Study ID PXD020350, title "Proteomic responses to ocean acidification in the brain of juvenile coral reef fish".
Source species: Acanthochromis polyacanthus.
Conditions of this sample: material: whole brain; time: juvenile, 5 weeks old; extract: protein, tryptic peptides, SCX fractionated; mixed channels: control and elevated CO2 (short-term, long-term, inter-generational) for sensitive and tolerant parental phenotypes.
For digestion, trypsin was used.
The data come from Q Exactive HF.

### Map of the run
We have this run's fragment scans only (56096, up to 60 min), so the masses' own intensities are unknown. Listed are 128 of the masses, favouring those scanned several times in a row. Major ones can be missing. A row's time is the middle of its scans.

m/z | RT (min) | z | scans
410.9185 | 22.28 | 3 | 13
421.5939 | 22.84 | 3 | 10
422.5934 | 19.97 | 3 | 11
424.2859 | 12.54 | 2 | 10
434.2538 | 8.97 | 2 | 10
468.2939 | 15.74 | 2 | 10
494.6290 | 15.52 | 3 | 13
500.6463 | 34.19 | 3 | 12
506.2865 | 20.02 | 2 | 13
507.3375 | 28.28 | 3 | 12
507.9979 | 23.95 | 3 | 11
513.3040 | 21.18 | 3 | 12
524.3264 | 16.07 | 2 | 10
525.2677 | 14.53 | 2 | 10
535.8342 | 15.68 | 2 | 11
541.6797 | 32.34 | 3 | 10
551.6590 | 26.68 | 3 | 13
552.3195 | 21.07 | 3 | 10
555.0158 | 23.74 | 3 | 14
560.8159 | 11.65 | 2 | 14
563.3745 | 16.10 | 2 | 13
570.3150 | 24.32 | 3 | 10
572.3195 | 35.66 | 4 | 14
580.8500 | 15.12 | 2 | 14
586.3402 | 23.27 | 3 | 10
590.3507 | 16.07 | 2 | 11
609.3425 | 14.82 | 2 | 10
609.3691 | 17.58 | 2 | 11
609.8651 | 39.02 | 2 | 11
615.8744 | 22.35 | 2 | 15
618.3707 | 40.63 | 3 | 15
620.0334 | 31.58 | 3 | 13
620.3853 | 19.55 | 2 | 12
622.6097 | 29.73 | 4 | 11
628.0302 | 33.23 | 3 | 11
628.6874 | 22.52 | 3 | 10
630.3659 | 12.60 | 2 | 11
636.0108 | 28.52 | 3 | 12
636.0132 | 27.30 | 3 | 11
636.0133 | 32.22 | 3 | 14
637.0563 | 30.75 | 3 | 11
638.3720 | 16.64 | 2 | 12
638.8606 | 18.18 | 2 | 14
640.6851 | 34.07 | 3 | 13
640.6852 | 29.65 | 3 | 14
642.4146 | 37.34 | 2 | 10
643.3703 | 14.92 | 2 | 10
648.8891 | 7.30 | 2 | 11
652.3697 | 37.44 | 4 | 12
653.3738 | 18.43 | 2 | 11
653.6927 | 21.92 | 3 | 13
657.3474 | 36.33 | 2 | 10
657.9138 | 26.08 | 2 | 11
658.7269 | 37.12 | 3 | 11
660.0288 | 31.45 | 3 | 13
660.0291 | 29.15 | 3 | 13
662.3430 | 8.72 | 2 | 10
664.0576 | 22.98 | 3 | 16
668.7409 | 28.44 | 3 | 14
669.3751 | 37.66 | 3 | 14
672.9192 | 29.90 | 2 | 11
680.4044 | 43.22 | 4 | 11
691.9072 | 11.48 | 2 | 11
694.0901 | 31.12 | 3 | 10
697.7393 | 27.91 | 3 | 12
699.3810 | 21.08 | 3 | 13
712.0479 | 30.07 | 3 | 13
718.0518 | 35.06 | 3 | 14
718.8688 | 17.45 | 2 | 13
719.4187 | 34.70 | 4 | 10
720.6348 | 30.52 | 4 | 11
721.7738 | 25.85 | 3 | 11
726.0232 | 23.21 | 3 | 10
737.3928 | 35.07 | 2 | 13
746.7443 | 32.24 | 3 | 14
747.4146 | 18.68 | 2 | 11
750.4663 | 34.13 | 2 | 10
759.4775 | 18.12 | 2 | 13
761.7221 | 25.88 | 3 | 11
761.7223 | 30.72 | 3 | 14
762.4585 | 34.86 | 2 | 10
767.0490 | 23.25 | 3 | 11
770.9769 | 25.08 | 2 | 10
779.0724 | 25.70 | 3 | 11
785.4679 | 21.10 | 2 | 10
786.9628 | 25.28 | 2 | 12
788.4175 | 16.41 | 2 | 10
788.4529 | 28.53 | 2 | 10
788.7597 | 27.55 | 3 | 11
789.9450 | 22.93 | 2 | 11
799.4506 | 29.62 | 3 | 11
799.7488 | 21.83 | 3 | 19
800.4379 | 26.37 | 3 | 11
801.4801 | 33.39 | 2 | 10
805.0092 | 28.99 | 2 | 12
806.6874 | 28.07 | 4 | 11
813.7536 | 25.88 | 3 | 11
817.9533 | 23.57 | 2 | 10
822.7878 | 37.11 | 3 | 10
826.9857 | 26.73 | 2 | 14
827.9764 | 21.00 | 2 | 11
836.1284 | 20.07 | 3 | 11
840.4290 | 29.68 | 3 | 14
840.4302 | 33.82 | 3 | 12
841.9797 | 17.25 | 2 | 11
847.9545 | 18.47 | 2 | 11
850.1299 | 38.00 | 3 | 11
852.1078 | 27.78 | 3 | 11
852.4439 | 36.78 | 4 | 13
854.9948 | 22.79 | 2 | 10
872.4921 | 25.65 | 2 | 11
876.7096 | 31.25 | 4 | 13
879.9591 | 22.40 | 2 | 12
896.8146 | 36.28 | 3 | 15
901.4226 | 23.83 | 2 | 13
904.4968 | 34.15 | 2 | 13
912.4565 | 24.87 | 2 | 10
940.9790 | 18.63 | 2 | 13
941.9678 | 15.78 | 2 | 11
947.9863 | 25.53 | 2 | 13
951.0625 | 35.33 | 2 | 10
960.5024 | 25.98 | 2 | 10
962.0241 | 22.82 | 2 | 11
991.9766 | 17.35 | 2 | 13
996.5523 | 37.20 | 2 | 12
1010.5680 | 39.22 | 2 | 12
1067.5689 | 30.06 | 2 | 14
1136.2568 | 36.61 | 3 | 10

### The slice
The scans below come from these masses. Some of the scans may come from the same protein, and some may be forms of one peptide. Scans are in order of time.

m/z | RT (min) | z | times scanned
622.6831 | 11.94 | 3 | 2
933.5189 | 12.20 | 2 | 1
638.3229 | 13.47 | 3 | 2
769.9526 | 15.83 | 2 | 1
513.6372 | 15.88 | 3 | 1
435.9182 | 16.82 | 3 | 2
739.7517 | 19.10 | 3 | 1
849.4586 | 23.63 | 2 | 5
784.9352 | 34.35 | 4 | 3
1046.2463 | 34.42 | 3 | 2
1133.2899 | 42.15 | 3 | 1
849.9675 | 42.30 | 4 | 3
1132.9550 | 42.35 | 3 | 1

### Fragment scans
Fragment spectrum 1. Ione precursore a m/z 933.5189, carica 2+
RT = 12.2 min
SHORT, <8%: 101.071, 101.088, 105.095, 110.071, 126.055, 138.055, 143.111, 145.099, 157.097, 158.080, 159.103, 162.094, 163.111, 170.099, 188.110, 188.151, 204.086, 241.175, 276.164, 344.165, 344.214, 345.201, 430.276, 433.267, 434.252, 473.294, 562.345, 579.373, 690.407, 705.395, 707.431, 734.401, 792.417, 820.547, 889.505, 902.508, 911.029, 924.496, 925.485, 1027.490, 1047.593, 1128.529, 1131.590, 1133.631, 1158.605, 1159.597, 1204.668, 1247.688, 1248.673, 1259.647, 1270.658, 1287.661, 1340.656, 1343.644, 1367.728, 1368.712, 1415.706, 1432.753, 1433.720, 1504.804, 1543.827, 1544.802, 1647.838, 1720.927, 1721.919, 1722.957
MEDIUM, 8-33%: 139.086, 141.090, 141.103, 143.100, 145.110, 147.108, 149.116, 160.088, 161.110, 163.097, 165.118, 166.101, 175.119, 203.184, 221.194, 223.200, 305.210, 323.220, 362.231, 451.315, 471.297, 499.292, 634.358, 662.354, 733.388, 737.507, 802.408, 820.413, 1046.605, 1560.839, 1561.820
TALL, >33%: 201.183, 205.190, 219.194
Explained peaks: 101.07 imm Q, 110.07 imm H, 305.21 intact tag, 362.23 b1, 451.32 y1, 471.30 a2, 499.29 b2, 562.35 y2-NH3, 579.37 y2, 634.36 a3, 662.35 b3, 690.41 y3-NH3, 705.40 a4, 707.43 y3, 733.39 b4, 802.41 b5-H2O, 820.41 b5, 924.50 parent-H2O++, 1046.61 y6, 1133.63 y7, 1159.60 b8, 1204.67 y8, 1287.66 b9, 1367.73 y9, 1415.71 b10, 1504.80 y10
ID: [iTRAQ8plex]-GHYASPEIQQK[iTRAQ8plex]
Match probability: 0.99
Protein: Spectrin alpha chain, non-erythrocytic 1 (A0A3Q1EVZ1)

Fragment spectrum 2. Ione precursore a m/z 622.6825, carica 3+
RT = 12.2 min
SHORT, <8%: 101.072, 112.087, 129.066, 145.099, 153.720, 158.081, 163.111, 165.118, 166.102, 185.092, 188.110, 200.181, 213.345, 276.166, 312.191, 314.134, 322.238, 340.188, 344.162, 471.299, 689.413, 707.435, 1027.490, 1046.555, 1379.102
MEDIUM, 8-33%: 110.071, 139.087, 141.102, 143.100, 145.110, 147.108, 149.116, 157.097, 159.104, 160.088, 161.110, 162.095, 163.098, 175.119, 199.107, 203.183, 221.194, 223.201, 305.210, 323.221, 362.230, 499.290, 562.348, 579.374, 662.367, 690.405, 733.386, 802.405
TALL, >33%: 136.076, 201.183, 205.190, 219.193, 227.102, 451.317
The same neutral mass as scan 1, at another charge and at about the same time. Recurring here: that scan's b1, b2, b3, b4, y1, y2 and y3.
Explained peaks: 101.07 imm Q, 110.07 imm H, 136.08 imm Y, 305.21 intact tag, 314.13 SPE internal, 340.19 PEI internal, 362.23 b1, 451.32 y1, 471.30 a2, 499.29 b2, 562.35 y2-NH3, 579.37 y2, 662.37 b3, 690.41 y3-NH3, 707.44 y3, 733.39 b4, 802.41 b5-H2O
ID: [iTRAQ8plex]-GHYASPEIQQK[iTRAQ8plex]
Match probability: 0.99
Protein: Spectrin alpha chain, non-erythrocytic 1 (A0A3Q1EVZ1)

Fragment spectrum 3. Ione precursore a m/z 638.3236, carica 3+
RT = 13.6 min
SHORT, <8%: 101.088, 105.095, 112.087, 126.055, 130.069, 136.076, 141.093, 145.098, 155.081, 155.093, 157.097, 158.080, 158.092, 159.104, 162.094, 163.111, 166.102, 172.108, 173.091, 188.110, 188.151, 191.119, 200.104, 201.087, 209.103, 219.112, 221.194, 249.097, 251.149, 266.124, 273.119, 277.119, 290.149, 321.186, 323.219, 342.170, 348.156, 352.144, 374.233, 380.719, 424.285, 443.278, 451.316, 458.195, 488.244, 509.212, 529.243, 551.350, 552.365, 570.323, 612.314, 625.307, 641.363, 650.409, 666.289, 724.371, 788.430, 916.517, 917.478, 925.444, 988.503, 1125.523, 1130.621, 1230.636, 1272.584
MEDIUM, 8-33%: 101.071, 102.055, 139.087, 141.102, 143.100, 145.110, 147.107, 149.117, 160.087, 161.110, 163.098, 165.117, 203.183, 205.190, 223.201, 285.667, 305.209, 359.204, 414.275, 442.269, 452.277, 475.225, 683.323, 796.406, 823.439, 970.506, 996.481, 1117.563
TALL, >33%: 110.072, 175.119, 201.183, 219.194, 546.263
Explained peaks: 101.07 imm Q, 102.06 imm E, 110.07 imm H, 112.09 imm R-NH3, 158.09 y1-NH3, 172.11 QA-CO internal, 173.09 EA-CO internal, 175.12 y1, 191.12 AF-CO internal, 200.10 QA internal, 201.09 EA internal, 209.10 HA internal, 219.11 AF internal, 251.15 LH internal, 273.12 y2-NH3, 277.12 FE internal, 285.67 b2++, 290.15 y2, 305.21 intact tag, 321.19 b3++, 342.17 y6++, 348.16 AFE internal, 414.28 a1, 442.27 b1, 458.20 y4-NH3, 475.23 y4, 529.24 y5-NH3, 546.26 y5, 570.32 b2, 641.36 b3, 666.29 y6-NH3, 683.32 y6, 788.43 b4, 796.41 y7, 917.48 b5, 925.44 y8, 970.51 b6-H2O, 988.50 b6, 996.48 y9, 1117.56 b7, 1125.52 y10, 1230.64 b8, 1272.58 y11
ID: [iTRAQ8plex]-HQAFEAELHANADR
Match probability: 0.99
Protein: Spectrin alpha chain, non-erythrocytic 1 (A0A3Q1EVZ1)

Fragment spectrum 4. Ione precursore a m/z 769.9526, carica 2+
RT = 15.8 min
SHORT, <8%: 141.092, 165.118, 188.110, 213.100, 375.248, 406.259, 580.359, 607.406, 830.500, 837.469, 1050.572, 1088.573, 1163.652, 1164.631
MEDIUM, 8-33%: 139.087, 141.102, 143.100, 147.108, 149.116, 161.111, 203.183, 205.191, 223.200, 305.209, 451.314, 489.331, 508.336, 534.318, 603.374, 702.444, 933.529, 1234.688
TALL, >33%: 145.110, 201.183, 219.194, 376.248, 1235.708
Explained peaks: 305.21 intact tag, 376.25 b1, 451.31 y1, 489.33 b2, 580.36 y2, 603.37 b3, 702.44 b4, 830.50 b5, 1050.57 y6, 1163.65 y7
ID: [iTRAQ8plex]-AINVQEEK[iTRAQ8plex]
Match probability: 0.99
Protein: Spectrin alpha chain, non-erythrocytic 1 (A0A3Q1EVZ1)

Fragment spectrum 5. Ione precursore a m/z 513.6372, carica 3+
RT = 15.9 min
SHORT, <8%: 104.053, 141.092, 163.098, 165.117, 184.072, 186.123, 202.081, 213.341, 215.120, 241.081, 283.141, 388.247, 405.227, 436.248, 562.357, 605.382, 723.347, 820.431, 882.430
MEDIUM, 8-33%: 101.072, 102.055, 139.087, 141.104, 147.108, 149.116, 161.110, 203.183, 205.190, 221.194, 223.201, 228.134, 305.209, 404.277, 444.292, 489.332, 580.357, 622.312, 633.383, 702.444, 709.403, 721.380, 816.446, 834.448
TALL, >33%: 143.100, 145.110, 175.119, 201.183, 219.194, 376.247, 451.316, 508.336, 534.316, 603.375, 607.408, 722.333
Same neutral mass as scan 4, at another charge and at about the same time. Shared peaks include that scan's b1, b2, b3, b4, y1 and y2.
Explained peaks: 101.07 imm Q, 102.06 imm E, 305.21 intact tag, 376.25 b1, 451.32 y1, 489.33 b2, 562.36 y2-H2O, 580.36 y2, 603.38 b3, 702.44 b4, 709.40 y3, 820.43 y4-NH3
ID: [iTRAQ8plex]-AINVQEEK[iTRAQ8plex]
Match probability: 0.99
Protein: Spectrin alpha chain, non-erythrocytic 1 (A0A3Q1EVZ1)

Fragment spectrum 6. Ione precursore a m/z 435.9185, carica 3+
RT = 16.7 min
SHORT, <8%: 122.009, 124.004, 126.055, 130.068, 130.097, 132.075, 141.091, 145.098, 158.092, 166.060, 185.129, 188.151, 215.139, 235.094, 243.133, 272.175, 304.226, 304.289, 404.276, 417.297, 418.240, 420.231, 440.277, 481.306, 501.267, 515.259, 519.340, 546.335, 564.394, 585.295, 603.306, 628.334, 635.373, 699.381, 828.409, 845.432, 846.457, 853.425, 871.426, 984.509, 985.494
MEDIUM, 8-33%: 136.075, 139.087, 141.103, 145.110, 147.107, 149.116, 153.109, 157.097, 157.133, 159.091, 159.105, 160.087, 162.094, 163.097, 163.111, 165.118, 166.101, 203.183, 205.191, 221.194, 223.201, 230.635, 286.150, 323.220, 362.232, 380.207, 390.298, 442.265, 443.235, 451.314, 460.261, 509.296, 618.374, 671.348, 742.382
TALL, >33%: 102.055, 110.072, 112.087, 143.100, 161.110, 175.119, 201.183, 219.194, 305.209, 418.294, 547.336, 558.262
Explained peaks: 102.06 imm E, 112.09 imm R-NH3, 158.09 y1-NH3, 175.12 y1, 230.64 y3++, 286.15 y2-H2O, 305.21 intact tag, 380.21 y6++, 390.30 a1, 418.29 b1, 443.24 y3-NH3, 460.26 y3, 519.34 a2, 547.34 b2, 558.26 y4-NH3, 618.37 b3, 671.35 y5-NH3, 742.38 y6-NH3, 871.43 y7-NH3
ID: [iTRAQ8plex]-LEALDRER
Match probability: 0.50
Other contenders: something else (prob. 0.50)
Protein: Spectrin alpha chain, non-erythrocytic 1 (A0A3Q1EVZ1), if the peptide is right

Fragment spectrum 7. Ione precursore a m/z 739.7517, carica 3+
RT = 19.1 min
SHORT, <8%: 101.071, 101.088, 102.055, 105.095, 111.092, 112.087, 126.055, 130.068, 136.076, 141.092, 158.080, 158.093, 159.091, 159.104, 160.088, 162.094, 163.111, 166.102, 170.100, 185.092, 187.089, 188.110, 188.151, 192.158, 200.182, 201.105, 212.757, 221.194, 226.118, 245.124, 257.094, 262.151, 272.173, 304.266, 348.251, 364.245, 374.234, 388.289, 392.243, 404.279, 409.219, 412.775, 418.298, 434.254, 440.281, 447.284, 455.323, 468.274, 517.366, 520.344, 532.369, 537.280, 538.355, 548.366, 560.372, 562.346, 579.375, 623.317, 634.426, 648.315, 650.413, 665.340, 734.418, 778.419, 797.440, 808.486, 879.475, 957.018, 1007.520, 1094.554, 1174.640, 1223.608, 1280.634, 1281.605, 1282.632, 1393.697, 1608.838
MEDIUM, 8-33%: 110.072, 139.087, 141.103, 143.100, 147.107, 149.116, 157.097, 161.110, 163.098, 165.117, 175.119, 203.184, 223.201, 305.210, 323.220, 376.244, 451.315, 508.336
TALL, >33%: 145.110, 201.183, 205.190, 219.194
Explained peaks: 101.07 imm Q, 102.06 imm E, 112.09 imm R-NH3, 158.09 y1-NH3, 175.12 y1, 245.12 y2-NH3, 262.15 y2, 305.21 intact tag, 364.25 a1, 392.24 b1, 409.22 y3, 412.78 b2++, 537.28 y4, 562.35 b5++, 648.32 y5-NH3, 665.34 y5, 778.42 y6, 879.48 y7, 1007.52 y8, 1094.55 y9, 1223.61 y10, 1280.63 y11, 1393.70 y12
ID: [iTRAQ8plex]-SK[iTRAQ8plex]LGESQTLQQFSR
Match probability: 0.90
Protein: Spectrin alpha chain, non-erythrocytic 1 (A0A3Q1EVZ1)

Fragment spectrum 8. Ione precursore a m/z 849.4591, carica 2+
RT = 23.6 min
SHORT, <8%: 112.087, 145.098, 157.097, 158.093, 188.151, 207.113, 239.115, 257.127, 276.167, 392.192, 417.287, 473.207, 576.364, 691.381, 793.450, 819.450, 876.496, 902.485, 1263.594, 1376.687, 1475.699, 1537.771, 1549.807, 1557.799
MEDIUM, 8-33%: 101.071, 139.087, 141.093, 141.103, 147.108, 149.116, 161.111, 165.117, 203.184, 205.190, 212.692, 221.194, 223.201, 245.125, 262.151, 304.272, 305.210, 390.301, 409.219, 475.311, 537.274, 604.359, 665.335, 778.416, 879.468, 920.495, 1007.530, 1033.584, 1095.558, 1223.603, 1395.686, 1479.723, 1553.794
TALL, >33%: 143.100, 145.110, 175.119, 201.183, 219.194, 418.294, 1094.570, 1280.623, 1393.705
Relative to scan 7, the neutral mass is about 519.33 Da lighter. Shared peaks include that scan's y4, y5, y6, y7, y8, y9, y10 and y11.
Explained peaks: 101.07 imm Q, 112.09 imm R-NH3, 158.09 y1-NH3, 175.12 y1, 245.13 y2-NH3, 262.15 y2, 305.21 intact tag, 390.30 a1, 392.19 y3-NH3, 409.22 y3, 418.29 b1, 475.31 b2, 537.27 y4, 576.36 a3, 604.36 b3, 665.34 y5, 691.38 b4, 778.42 y6, 819.45 b5, 879.47 y7, 902.49 b6-H2O, 920.50 b6, 1007.53 y8, 1033.58 b7, 1094.57 y9, 1223.60 y10, 1263.59 y11-NH3, 1280.62 y11
ID: [iTRAQ8plex]-LGESQTLQQFSR
Match probability: 0.99
Protein: Spectrin alpha chain, non-erythrocytic 1 (A0A3Q1EVZ1)

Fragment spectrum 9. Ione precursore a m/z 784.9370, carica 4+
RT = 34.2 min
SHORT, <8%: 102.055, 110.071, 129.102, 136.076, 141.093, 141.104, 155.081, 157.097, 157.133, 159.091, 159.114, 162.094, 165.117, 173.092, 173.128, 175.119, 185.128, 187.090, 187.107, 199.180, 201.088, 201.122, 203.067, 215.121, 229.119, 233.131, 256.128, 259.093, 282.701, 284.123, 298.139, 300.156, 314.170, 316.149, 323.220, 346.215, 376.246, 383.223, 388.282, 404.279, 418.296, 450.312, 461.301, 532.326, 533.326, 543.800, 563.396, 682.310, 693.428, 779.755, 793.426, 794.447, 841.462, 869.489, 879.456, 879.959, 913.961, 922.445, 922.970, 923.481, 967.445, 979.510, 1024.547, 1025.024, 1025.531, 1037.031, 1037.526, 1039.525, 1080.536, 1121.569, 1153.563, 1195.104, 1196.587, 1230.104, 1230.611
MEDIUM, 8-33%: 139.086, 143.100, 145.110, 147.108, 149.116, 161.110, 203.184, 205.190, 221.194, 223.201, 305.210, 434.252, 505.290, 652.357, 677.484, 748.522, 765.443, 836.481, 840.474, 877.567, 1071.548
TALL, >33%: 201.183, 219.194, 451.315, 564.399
Explained peaks: 102.06 imm E, 157.13 LA-CO internal, 173.09 EA-CO internal, 173.13 SL-CO internal, 185.13 LA internal, 187.11 SV internal, 201.09 EA internal, 201.12 SL internal, 203.07 SD internal, 229.12 LD internal, 282.70 y2++, 298.14 DSL-H2O internal, 300.16 VEA internal, 305.21 intact tag, 314.17 EAL internal, 316.15 DSL internal, 434.25 b1, 451.32 y1, 505.29 b2, 532.33 y7++, 564.40 y2, 652.36 b3, 677.48 y3, 748.52 y4, 765.44 b4, 793.43 b9++, 836.48 b5, 877.57 y5, 879.46 b11++, 879.96 b11++ isotope, 913.96 b12-H2O++, 922.97 b12++, 979.51 b13++, 1037.03 b14++, 1037.53 b14++ isotope, 1071.55 b15-H2O++, 1080.54 b15++, 1121.57 b16-NH3++, 1153.56 b8, 1230.10 b18++, 1230.61 b18++ isotope
ID: [iTRAQ8plex]-EAFLASDDK[iTRAQ8plex]GDSLDSVEALIK[iTRAQ8plex] as its M+1 isotope
Match probability: 0.99
Protein: Spectrin alpha chain, non-erythrocytic 1 (A0A3Q1EVZ1)

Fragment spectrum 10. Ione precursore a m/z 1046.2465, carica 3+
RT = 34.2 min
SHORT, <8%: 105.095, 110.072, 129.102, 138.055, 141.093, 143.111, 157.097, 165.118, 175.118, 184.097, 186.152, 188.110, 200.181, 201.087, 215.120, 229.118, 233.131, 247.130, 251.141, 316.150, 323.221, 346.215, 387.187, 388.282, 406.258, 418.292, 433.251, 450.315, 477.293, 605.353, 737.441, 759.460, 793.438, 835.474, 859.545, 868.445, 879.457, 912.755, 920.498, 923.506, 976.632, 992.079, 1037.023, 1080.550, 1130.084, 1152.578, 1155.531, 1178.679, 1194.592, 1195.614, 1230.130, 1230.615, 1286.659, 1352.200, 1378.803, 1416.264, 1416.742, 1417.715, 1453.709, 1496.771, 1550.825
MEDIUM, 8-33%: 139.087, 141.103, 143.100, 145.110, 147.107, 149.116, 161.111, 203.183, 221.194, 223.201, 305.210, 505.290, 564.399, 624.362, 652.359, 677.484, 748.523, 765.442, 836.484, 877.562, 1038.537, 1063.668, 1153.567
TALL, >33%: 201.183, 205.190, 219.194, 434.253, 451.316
Explained peaks: 201.09 EA internal, 229.12 LD internal, 305.21 intact tag, 316.15 DSL internal, 387.19 LASD internal, 406.26 a1, 434.25 b1, 451.32 y1, 477.29 a2, 505.29 b2, 564.40 y2, 605.35 DK[iTRAQ8plex]G internal, 624.36 a3, 652.36 b3, 677.48 y3, 748.52 y4, 765.44 b4, 793.44 b9++, 836.48 b5, 859.55 y5-H2O, 877.56 y5, 879.46 b11++, 923.51 b6, 976.63 y6, 992.08 y13++, 1037.02 b14++, 1038.54 b7, 1063.67 y7, 1080.55 b15++, 1130.08 b16++, 1153.57 b8, 1178.68 y8, 1194.59 b17++, 1230.13 b18++, 1286.66 b19++, 1378.80 y10
ID: [iTRAQ8plex]-EAFLASDDK[iTRAQ8plex]GDSLDSVEALIK[iTRAQ8plex] as its M+1 isotope
Match probability: 0.99
Protein: Spectrin alpha chain, non-erythrocytic 1 (A0A3Q1EVZ1)

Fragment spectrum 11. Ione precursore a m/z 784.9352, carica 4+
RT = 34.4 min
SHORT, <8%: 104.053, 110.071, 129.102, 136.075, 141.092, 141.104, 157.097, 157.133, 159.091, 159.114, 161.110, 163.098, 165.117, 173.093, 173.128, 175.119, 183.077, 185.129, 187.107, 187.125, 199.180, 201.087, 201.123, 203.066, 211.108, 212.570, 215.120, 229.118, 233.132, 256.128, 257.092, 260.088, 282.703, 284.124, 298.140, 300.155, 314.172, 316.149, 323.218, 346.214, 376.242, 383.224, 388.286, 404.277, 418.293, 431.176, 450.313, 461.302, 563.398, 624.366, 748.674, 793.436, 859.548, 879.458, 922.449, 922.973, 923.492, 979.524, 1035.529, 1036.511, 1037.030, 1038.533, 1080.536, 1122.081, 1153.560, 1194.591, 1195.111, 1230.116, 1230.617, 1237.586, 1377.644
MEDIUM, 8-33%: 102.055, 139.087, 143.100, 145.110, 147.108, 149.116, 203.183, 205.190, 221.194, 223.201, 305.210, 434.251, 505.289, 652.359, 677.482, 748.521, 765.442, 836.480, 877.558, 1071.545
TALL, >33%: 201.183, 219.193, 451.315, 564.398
Explained peaks: 102.06 imm E, 157.13 LA-CO internal, 173.09 EA-CO internal, 173.13 SL-CO internal, 183.08 EA-H2O internal, 185.13 LA internal, 187.11 SV internal, 201.09 EA internal, 201.12 SL internal, 203.07 SD internal, 229.12 LD internal, 260.09 GDS internal, 282.70 y2++, 298.14 DSL-H2O internal, 300.16 VEA internal, 305.21 intact tag, 314.17 EAL internal, 316.15 DSL internal, 431.18 DSLD internal, 434.25 b1, 451.32 y1, 505.29 b2, 564.40 y2, 624.37 a3, 652.36 b3, 677.48 y3, 748.52 y4, 765.44 b4, 793.44 b9++, 836.48 b5, 859.55 y5-H2O, 877.56 y5, 879.46 b11++, 922.97 b12++, 979.52 b13++, 1037.03 b14++, 1038.53 b7, 1071.55 b15-H2O++, 1080.54 b15++, 1153.56 b8, 1194.59 b17++, 1230.12 b18++, 1230.62 b18++ isotope
ID: [iTRAQ8plex]-EAFLASDDK[iTRAQ8plex]GDSLDSVEALIK[iTRAQ8plex] as its M+1 isotope
Match probability: 0.99
Protein: Spectrin alpha chain, non-erythrocytic 1 (A0A3Q1EVZ1)

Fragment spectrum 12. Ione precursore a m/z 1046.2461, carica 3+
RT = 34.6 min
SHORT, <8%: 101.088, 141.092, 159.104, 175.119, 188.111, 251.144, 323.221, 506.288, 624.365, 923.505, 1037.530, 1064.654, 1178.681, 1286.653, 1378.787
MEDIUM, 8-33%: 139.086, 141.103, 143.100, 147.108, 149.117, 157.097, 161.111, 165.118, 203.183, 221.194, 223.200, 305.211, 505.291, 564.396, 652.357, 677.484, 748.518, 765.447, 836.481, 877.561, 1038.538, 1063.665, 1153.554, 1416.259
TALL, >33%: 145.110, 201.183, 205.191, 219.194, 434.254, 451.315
Explained peaks: 305.21 intact tag, 434.25 b1, 451.32 y1, 505.29 b2, 564.40 y2, 624.37 a3, 652.36 b3, 677.48 y3, 748.52 y4, 765.45 b4, 836.48 b5, 877.56 y5, 923.51 b6, 1038.54 b7, 1063.67 y7, 1153.55 b8, 1178.68 y8, 1286.65 b19++, 1378.79 y10
ID: [iTRAQ8plex]-EAFLASDDK[iTRAQ8plex]GDSLDSVEALIK[iTRAQ8plex] as its M+1 isotope
Match probability: 0.99
Protein: Spectrin alpha chain, non-erythrocytic 1 (A0A3Q1EVZ1)

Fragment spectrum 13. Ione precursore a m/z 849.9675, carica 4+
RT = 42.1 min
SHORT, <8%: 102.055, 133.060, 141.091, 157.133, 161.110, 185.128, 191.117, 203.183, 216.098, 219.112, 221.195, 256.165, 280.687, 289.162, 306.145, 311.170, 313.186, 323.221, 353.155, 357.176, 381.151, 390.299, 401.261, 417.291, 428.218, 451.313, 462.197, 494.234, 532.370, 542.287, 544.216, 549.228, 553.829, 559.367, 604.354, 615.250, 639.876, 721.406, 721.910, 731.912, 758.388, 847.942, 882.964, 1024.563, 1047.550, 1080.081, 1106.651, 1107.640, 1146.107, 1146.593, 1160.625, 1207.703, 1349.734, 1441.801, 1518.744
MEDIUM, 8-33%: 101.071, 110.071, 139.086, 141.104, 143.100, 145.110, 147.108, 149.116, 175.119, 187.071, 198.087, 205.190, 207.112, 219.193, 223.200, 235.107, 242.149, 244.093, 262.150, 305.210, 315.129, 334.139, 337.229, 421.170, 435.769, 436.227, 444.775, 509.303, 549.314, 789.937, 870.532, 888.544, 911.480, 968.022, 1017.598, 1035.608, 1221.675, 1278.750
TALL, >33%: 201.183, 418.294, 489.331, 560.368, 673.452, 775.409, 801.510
Explained peaks: 101.07 imm Q, 102.06 imm E, 110.07 imm H, 157.13 AL-CO internal, 175.12 y1, 185.13 AL internal, 187.07 AD internal, 191.12 FA-CO internal, 198.09 QS-H2O internal, 207.11 SF-CO internal, 216.10 QS internal, 219.11 FA internal, 235.11 SF internal, 242.15 LQ internal, 244.09 DQ internal, 256.17 AAL internal, 289.16 y2, 305.21 intact tag, 306.15 SFA internal, 313.19 ALQ internal, 315.13 ADQ internal, 334.14 FAD internal, 357.18 DQL internal, 381.15 GADH internal, 390.30 a1, 418.29 b1, 421.17 SFAD internal, 436.23 y3, 462.20 FADQ internal, 489.33 b2, 532.37 a3, 549.31 y4, 560.37 b3, 604.35 y7++, 639.88 y8++, 673.45 b4, 721.41 y9++, 721.91 y9++ isotope, 758.39 y6-NH3, 775.41 y6, 789.94 y10++, 801.51 b5, 870.53 b6-H2O, 882.96 y12++, 888.54 b6, 911.48 y13++, 968.02 y14++, 1017.60 b7-H2O, 1024.56 y15++, 1035.61 b7, 1080.08 y16-NH3++, 1106.65 b8, 1146.11 y17++, 1207.70 y7, 1221.68 b9, 1278.75 y8, 1349.73 b10, 1441.80 y9
ID: [iTRAQ8plex]-IAALQSFADQLIGADHYAK[iTRAQ8plex]PEIFNR
Match probability: 0.99
Protein: Spectrin alpha chain, non-erythrocytic 1 (A0A3Q1EVZ1)

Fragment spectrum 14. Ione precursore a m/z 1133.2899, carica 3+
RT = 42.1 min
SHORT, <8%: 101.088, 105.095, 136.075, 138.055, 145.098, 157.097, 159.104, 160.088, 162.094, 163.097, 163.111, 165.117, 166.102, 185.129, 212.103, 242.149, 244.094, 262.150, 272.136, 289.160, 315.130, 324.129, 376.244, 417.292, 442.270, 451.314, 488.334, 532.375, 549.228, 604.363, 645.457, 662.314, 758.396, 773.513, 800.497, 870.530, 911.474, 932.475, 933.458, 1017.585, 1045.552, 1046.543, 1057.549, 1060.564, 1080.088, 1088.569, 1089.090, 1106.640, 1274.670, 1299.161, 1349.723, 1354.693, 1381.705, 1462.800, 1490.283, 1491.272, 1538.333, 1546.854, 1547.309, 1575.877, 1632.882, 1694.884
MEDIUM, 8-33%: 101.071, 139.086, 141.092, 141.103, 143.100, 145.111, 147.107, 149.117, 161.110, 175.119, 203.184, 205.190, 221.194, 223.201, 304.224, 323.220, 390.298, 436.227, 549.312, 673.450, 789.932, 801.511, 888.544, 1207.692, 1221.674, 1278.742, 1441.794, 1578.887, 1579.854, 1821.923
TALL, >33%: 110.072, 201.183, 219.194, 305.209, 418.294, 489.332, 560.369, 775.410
Explained peaks: 101.07 imm Q, 110.07 imm H, 136.08 imm Y, 175.12 y1, 185.13 AL internal, 242.15 LQ internal, 272.14 y2-NH3, 289.16 y2, 305.21 intact tag, 315.13 ADQ internal, 324.13 ADH internal, 390.30 a1, 418.29 b1, 436.23 y3, 489.33 b2, 532.38 a3, 549.31 y4, 560.37 b3, 604.36 y7++, 645.46 a4, 673.45 b4, 758.40 y6-NH3, 773.51 a5, 775.41 y6, 789.93 y10++, 801.51 b5, 870.53 b6-H2O, 888.54 b6, 911.47 y13++, 1017.59 b7-H2O, 1080.09 y16-NH3++, 1088.57 y16++, 1106.64 b8, 1207.69 y7, 1221.67 b9, 1278.74 y8, 1349.72 b10, 1441.79 y9, 1462.80 b11, 1490.28 y24++, 1575.88 b12, 1578.89 y10, 1821.92 y13
ID: [iTRAQ8plex]-IAALQSFADQLIGADHYAK[iTRAQ8plex]PEIFNR as its M+1 isotope
Match probability: 0.99
Protein: Spectrin alpha chain, non-erythrocytic 1 (A0A3Q1EVZ1)

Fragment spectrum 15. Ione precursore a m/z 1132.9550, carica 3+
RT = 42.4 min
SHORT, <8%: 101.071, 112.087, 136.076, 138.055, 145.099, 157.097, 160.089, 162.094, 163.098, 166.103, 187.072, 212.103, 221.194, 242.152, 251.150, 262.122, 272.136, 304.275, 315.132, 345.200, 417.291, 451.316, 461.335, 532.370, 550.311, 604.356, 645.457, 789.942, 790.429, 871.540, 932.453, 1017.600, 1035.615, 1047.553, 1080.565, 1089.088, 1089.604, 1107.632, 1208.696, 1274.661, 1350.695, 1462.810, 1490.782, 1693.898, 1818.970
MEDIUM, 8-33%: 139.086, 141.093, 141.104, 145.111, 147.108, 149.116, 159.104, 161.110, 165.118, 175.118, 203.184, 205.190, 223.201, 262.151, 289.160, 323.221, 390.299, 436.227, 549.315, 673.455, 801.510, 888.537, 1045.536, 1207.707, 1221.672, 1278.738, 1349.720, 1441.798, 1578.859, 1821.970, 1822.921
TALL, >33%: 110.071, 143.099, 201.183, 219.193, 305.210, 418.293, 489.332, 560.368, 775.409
Same neutral mass as scan 13, in a different charge state and at about the same time. Recurring here: that scan's y3, y4, y6, y7, y7++, y8, y9 and y10++.
Explained peaks: 101.07 imm Q, 110.07 imm H, 112.09 imm R-NH3, 136.08 imm Y, 175.12 y1, 187.07 AD internal, 272.14 y2-NH3, 289.16 y2, 305.21 intact tag, 390.30 a1, 418.29 b1, 436.23 y3, 461.34 a2, 489.33 b2, 532.37 a3, 549.32 y4, 560.37 b3, 604.36 y7++, 645.46 a4, 673.46 b4, 775.41 y6, 789.94 y10++, 801.51 b5, 888.54 b6, 1017.60 b7-H2O, 1035.62 b7, 1089.60 b8-NH3, 1207.71 y7, 1221.67 b9, 1278.74 y8, 1349.72 b10, 1441.80 y9, 1462.81 b11, 1578.86 y10, 1693.90 y11, 1818.97 b15, 1821.97 y13
ID: [iTRAQ8plex]-IAALQSFADQLIGADHYAK[iTRAQ8plex]PEIFNR
Match probability: 0.99
Protein: Spectrin alpha chain, non-erythrocytic 1 (A0A3Q1EVZ1)

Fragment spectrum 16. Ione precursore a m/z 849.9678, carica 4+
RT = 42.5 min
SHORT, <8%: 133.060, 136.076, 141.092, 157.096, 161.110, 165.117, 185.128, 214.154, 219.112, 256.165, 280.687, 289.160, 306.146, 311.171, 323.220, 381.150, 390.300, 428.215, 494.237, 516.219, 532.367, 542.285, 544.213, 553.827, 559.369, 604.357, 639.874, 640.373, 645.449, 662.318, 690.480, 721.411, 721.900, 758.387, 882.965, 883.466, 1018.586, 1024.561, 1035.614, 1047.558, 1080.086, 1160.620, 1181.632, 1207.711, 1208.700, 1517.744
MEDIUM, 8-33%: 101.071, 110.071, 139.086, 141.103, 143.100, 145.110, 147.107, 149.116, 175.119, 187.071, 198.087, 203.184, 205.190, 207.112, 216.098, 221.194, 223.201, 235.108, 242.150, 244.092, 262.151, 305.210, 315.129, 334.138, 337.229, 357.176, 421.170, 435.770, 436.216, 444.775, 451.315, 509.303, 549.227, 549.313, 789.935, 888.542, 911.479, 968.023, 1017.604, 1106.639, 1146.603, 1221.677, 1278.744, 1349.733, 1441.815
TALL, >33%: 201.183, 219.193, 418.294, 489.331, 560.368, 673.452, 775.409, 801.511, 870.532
The same neutral mass as scan 15, in a different charge state and at about the same time. The peaks in common include scan 15's y2, y4, y6, y7, y7++, y8, y9 and y10++.
Explained peaks: 101.07 imm Q, 110.07 imm H, 136.08 imm Y, 175.12 y1, 185.13 AL internal, 187.07 AD internal, 198.09 QS-H2O internal, 207.11 SF-CO internal, 214.15 LQ-CO internal, 216.10 QS internal, 219.11 FA internal, 235.11 SF internal, 242.15 LQ internal, 244.09 DQ internal, 256.17 AAL internal, 289.16 y2, 305.21 intact tag, 306.15 SFA internal, 315.13 ADQ internal, 334.14 FAD internal, 357.18 DQL internal, 381.15 GADH internal, 390.30 a1, 418.29 b1, 421.17 SFAD internal, 428.22 ADQL internal, 489.33 b2, 532.37 a3, 549.31 y4, 560.37 b3, 604.36 y7++, 639.87 y8++, 640.37 y8++ isotope, 673.45 b4, 721.41 y9++, 758.39 y6-NH3, 775.41 y6, 789.94 y10++, 801.51 b5, 870.53 b6-H2O, 882.97 y12++, 883.47 y12++ isotope, 888.54 b6, 911.48 y13++, 968.02 y14++, 1017.60 b7-H2O, 1018.59 b7-NH3, 1024.56 y15++, 1035.61 b7, 1080.09 y16-NH3++, 1106.64 b8, 1181.63 y18++, 1207.71 y7, 1221.68 b9, 1278.74 y8, 1349.73 b10, 1441.82 y9
ID: [iTRAQ8plex]-IAALQSFADQLIGADHYAK[iTRAQ8plex]PEIFNR
Match probability: 0.99
Protein: Spectrin alpha chain, non-erythrocytic 1 (A0A3Q1EVZ1)

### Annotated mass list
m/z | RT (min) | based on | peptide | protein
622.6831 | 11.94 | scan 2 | [iTRAQ8plex]-GHYASPEIQQK[iTRAQ8plex] | Spectrin alpha chain, non-erythrocytic 1 (A0A3Q1EVZ1)
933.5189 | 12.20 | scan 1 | [iTRAQ8plex]-GHYASPEIQQK[iTRAQ8plex] | Spectrin alpha chain, non-erythrocytic 1 (A0A3Q1EVZ1)
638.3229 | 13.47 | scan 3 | [iTRAQ8plex]-HQAFEAELHANADR | Spectrin alpha chain, non-erythrocytic 1 (A0A3Q1EVZ1)
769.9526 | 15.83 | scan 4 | [iTRAQ8plex]-AINVQEEK[iTRAQ8plex] | Spectrin alpha chain, non-erythrocytic 1 (A0A3Q1EVZ1)
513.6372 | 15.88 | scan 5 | [iTRAQ8plex]-AINVQEEK[iTRAQ8plex] | Spectrin alpha chain, non-erythrocytic 1 (A0A3Q1EVZ1)
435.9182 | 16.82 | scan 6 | [iTRAQ8plex]-LEALDRER (only a guess) | Spectrin alpha chain, non-erythrocytic 1 (A0A3Q1EVZ1), if the peptide is right
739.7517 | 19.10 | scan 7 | [iTRAQ8plex]-SK[iTRAQ8plex]LGESQTLQQFSR | Spectrin alpha chain, non-erythrocytic 1 (A0A3Q1EVZ1)
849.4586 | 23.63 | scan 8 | [iTRAQ8plex]-LGESQTLQQFSR | Spectrin alpha chain, non-erythrocytic 1 (A0A3Q1EVZ1)
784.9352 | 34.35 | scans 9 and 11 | [iTRAQ8plex]-EAFLASDDK[iTRAQ8plex]GDSLDSVEALIK[iTRAQ8plex] as its M+1 isotope | Spectrin alpha chain, non-erythrocytic 1 (A0A3Q1EVZ1)
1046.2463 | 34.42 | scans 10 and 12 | [iTRAQ8plex]-EAFLASDDK[iTRAQ8plex]GDSLDSVEALIK[iTRAQ8plex] as its M+1 isotope | Spectrin alpha chain, non-erythrocytic 1 (A0A3Q1EVZ1)
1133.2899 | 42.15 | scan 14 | [iTRAQ8plex]-IAALQSFADQLIGADHYAK[iTRAQ8plex]PEIFNR as its M+1 isotope | Spectrin alpha chain, non-erythrocytic 1 (A0A3Q1EVZ1)
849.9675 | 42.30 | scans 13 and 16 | [iTRAQ8plex]-IAALQSFADQLIGADHYAK[iTRAQ8plex]PEIFNR | Spectrin alpha chain, non-erythrocytic 1 (A0A3Q1EVZ1)
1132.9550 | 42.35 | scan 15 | [iTRAQ8plex]-IAALQSFADQLIGADHYAK[iTRAQ8plex]PEIFNR | Spectrin alpha chain, non-erythrocytic 1 (A0A3Q1EVZ1)

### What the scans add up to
- Scans 1, 2, 3, 4, 5, 7, 8, 9, 10, 11, 12, 13, 14, 15 and 16: 7 peptides of Spectrin alpha chain, non-erythrocytic 1 (A0A3Q1EVZ1). These scans cover residues 1291-1301, 1347-1367, 1375-1407, 1427-1440 and 1474-1487 of its 2348 residues. Scan 6 may belong here too.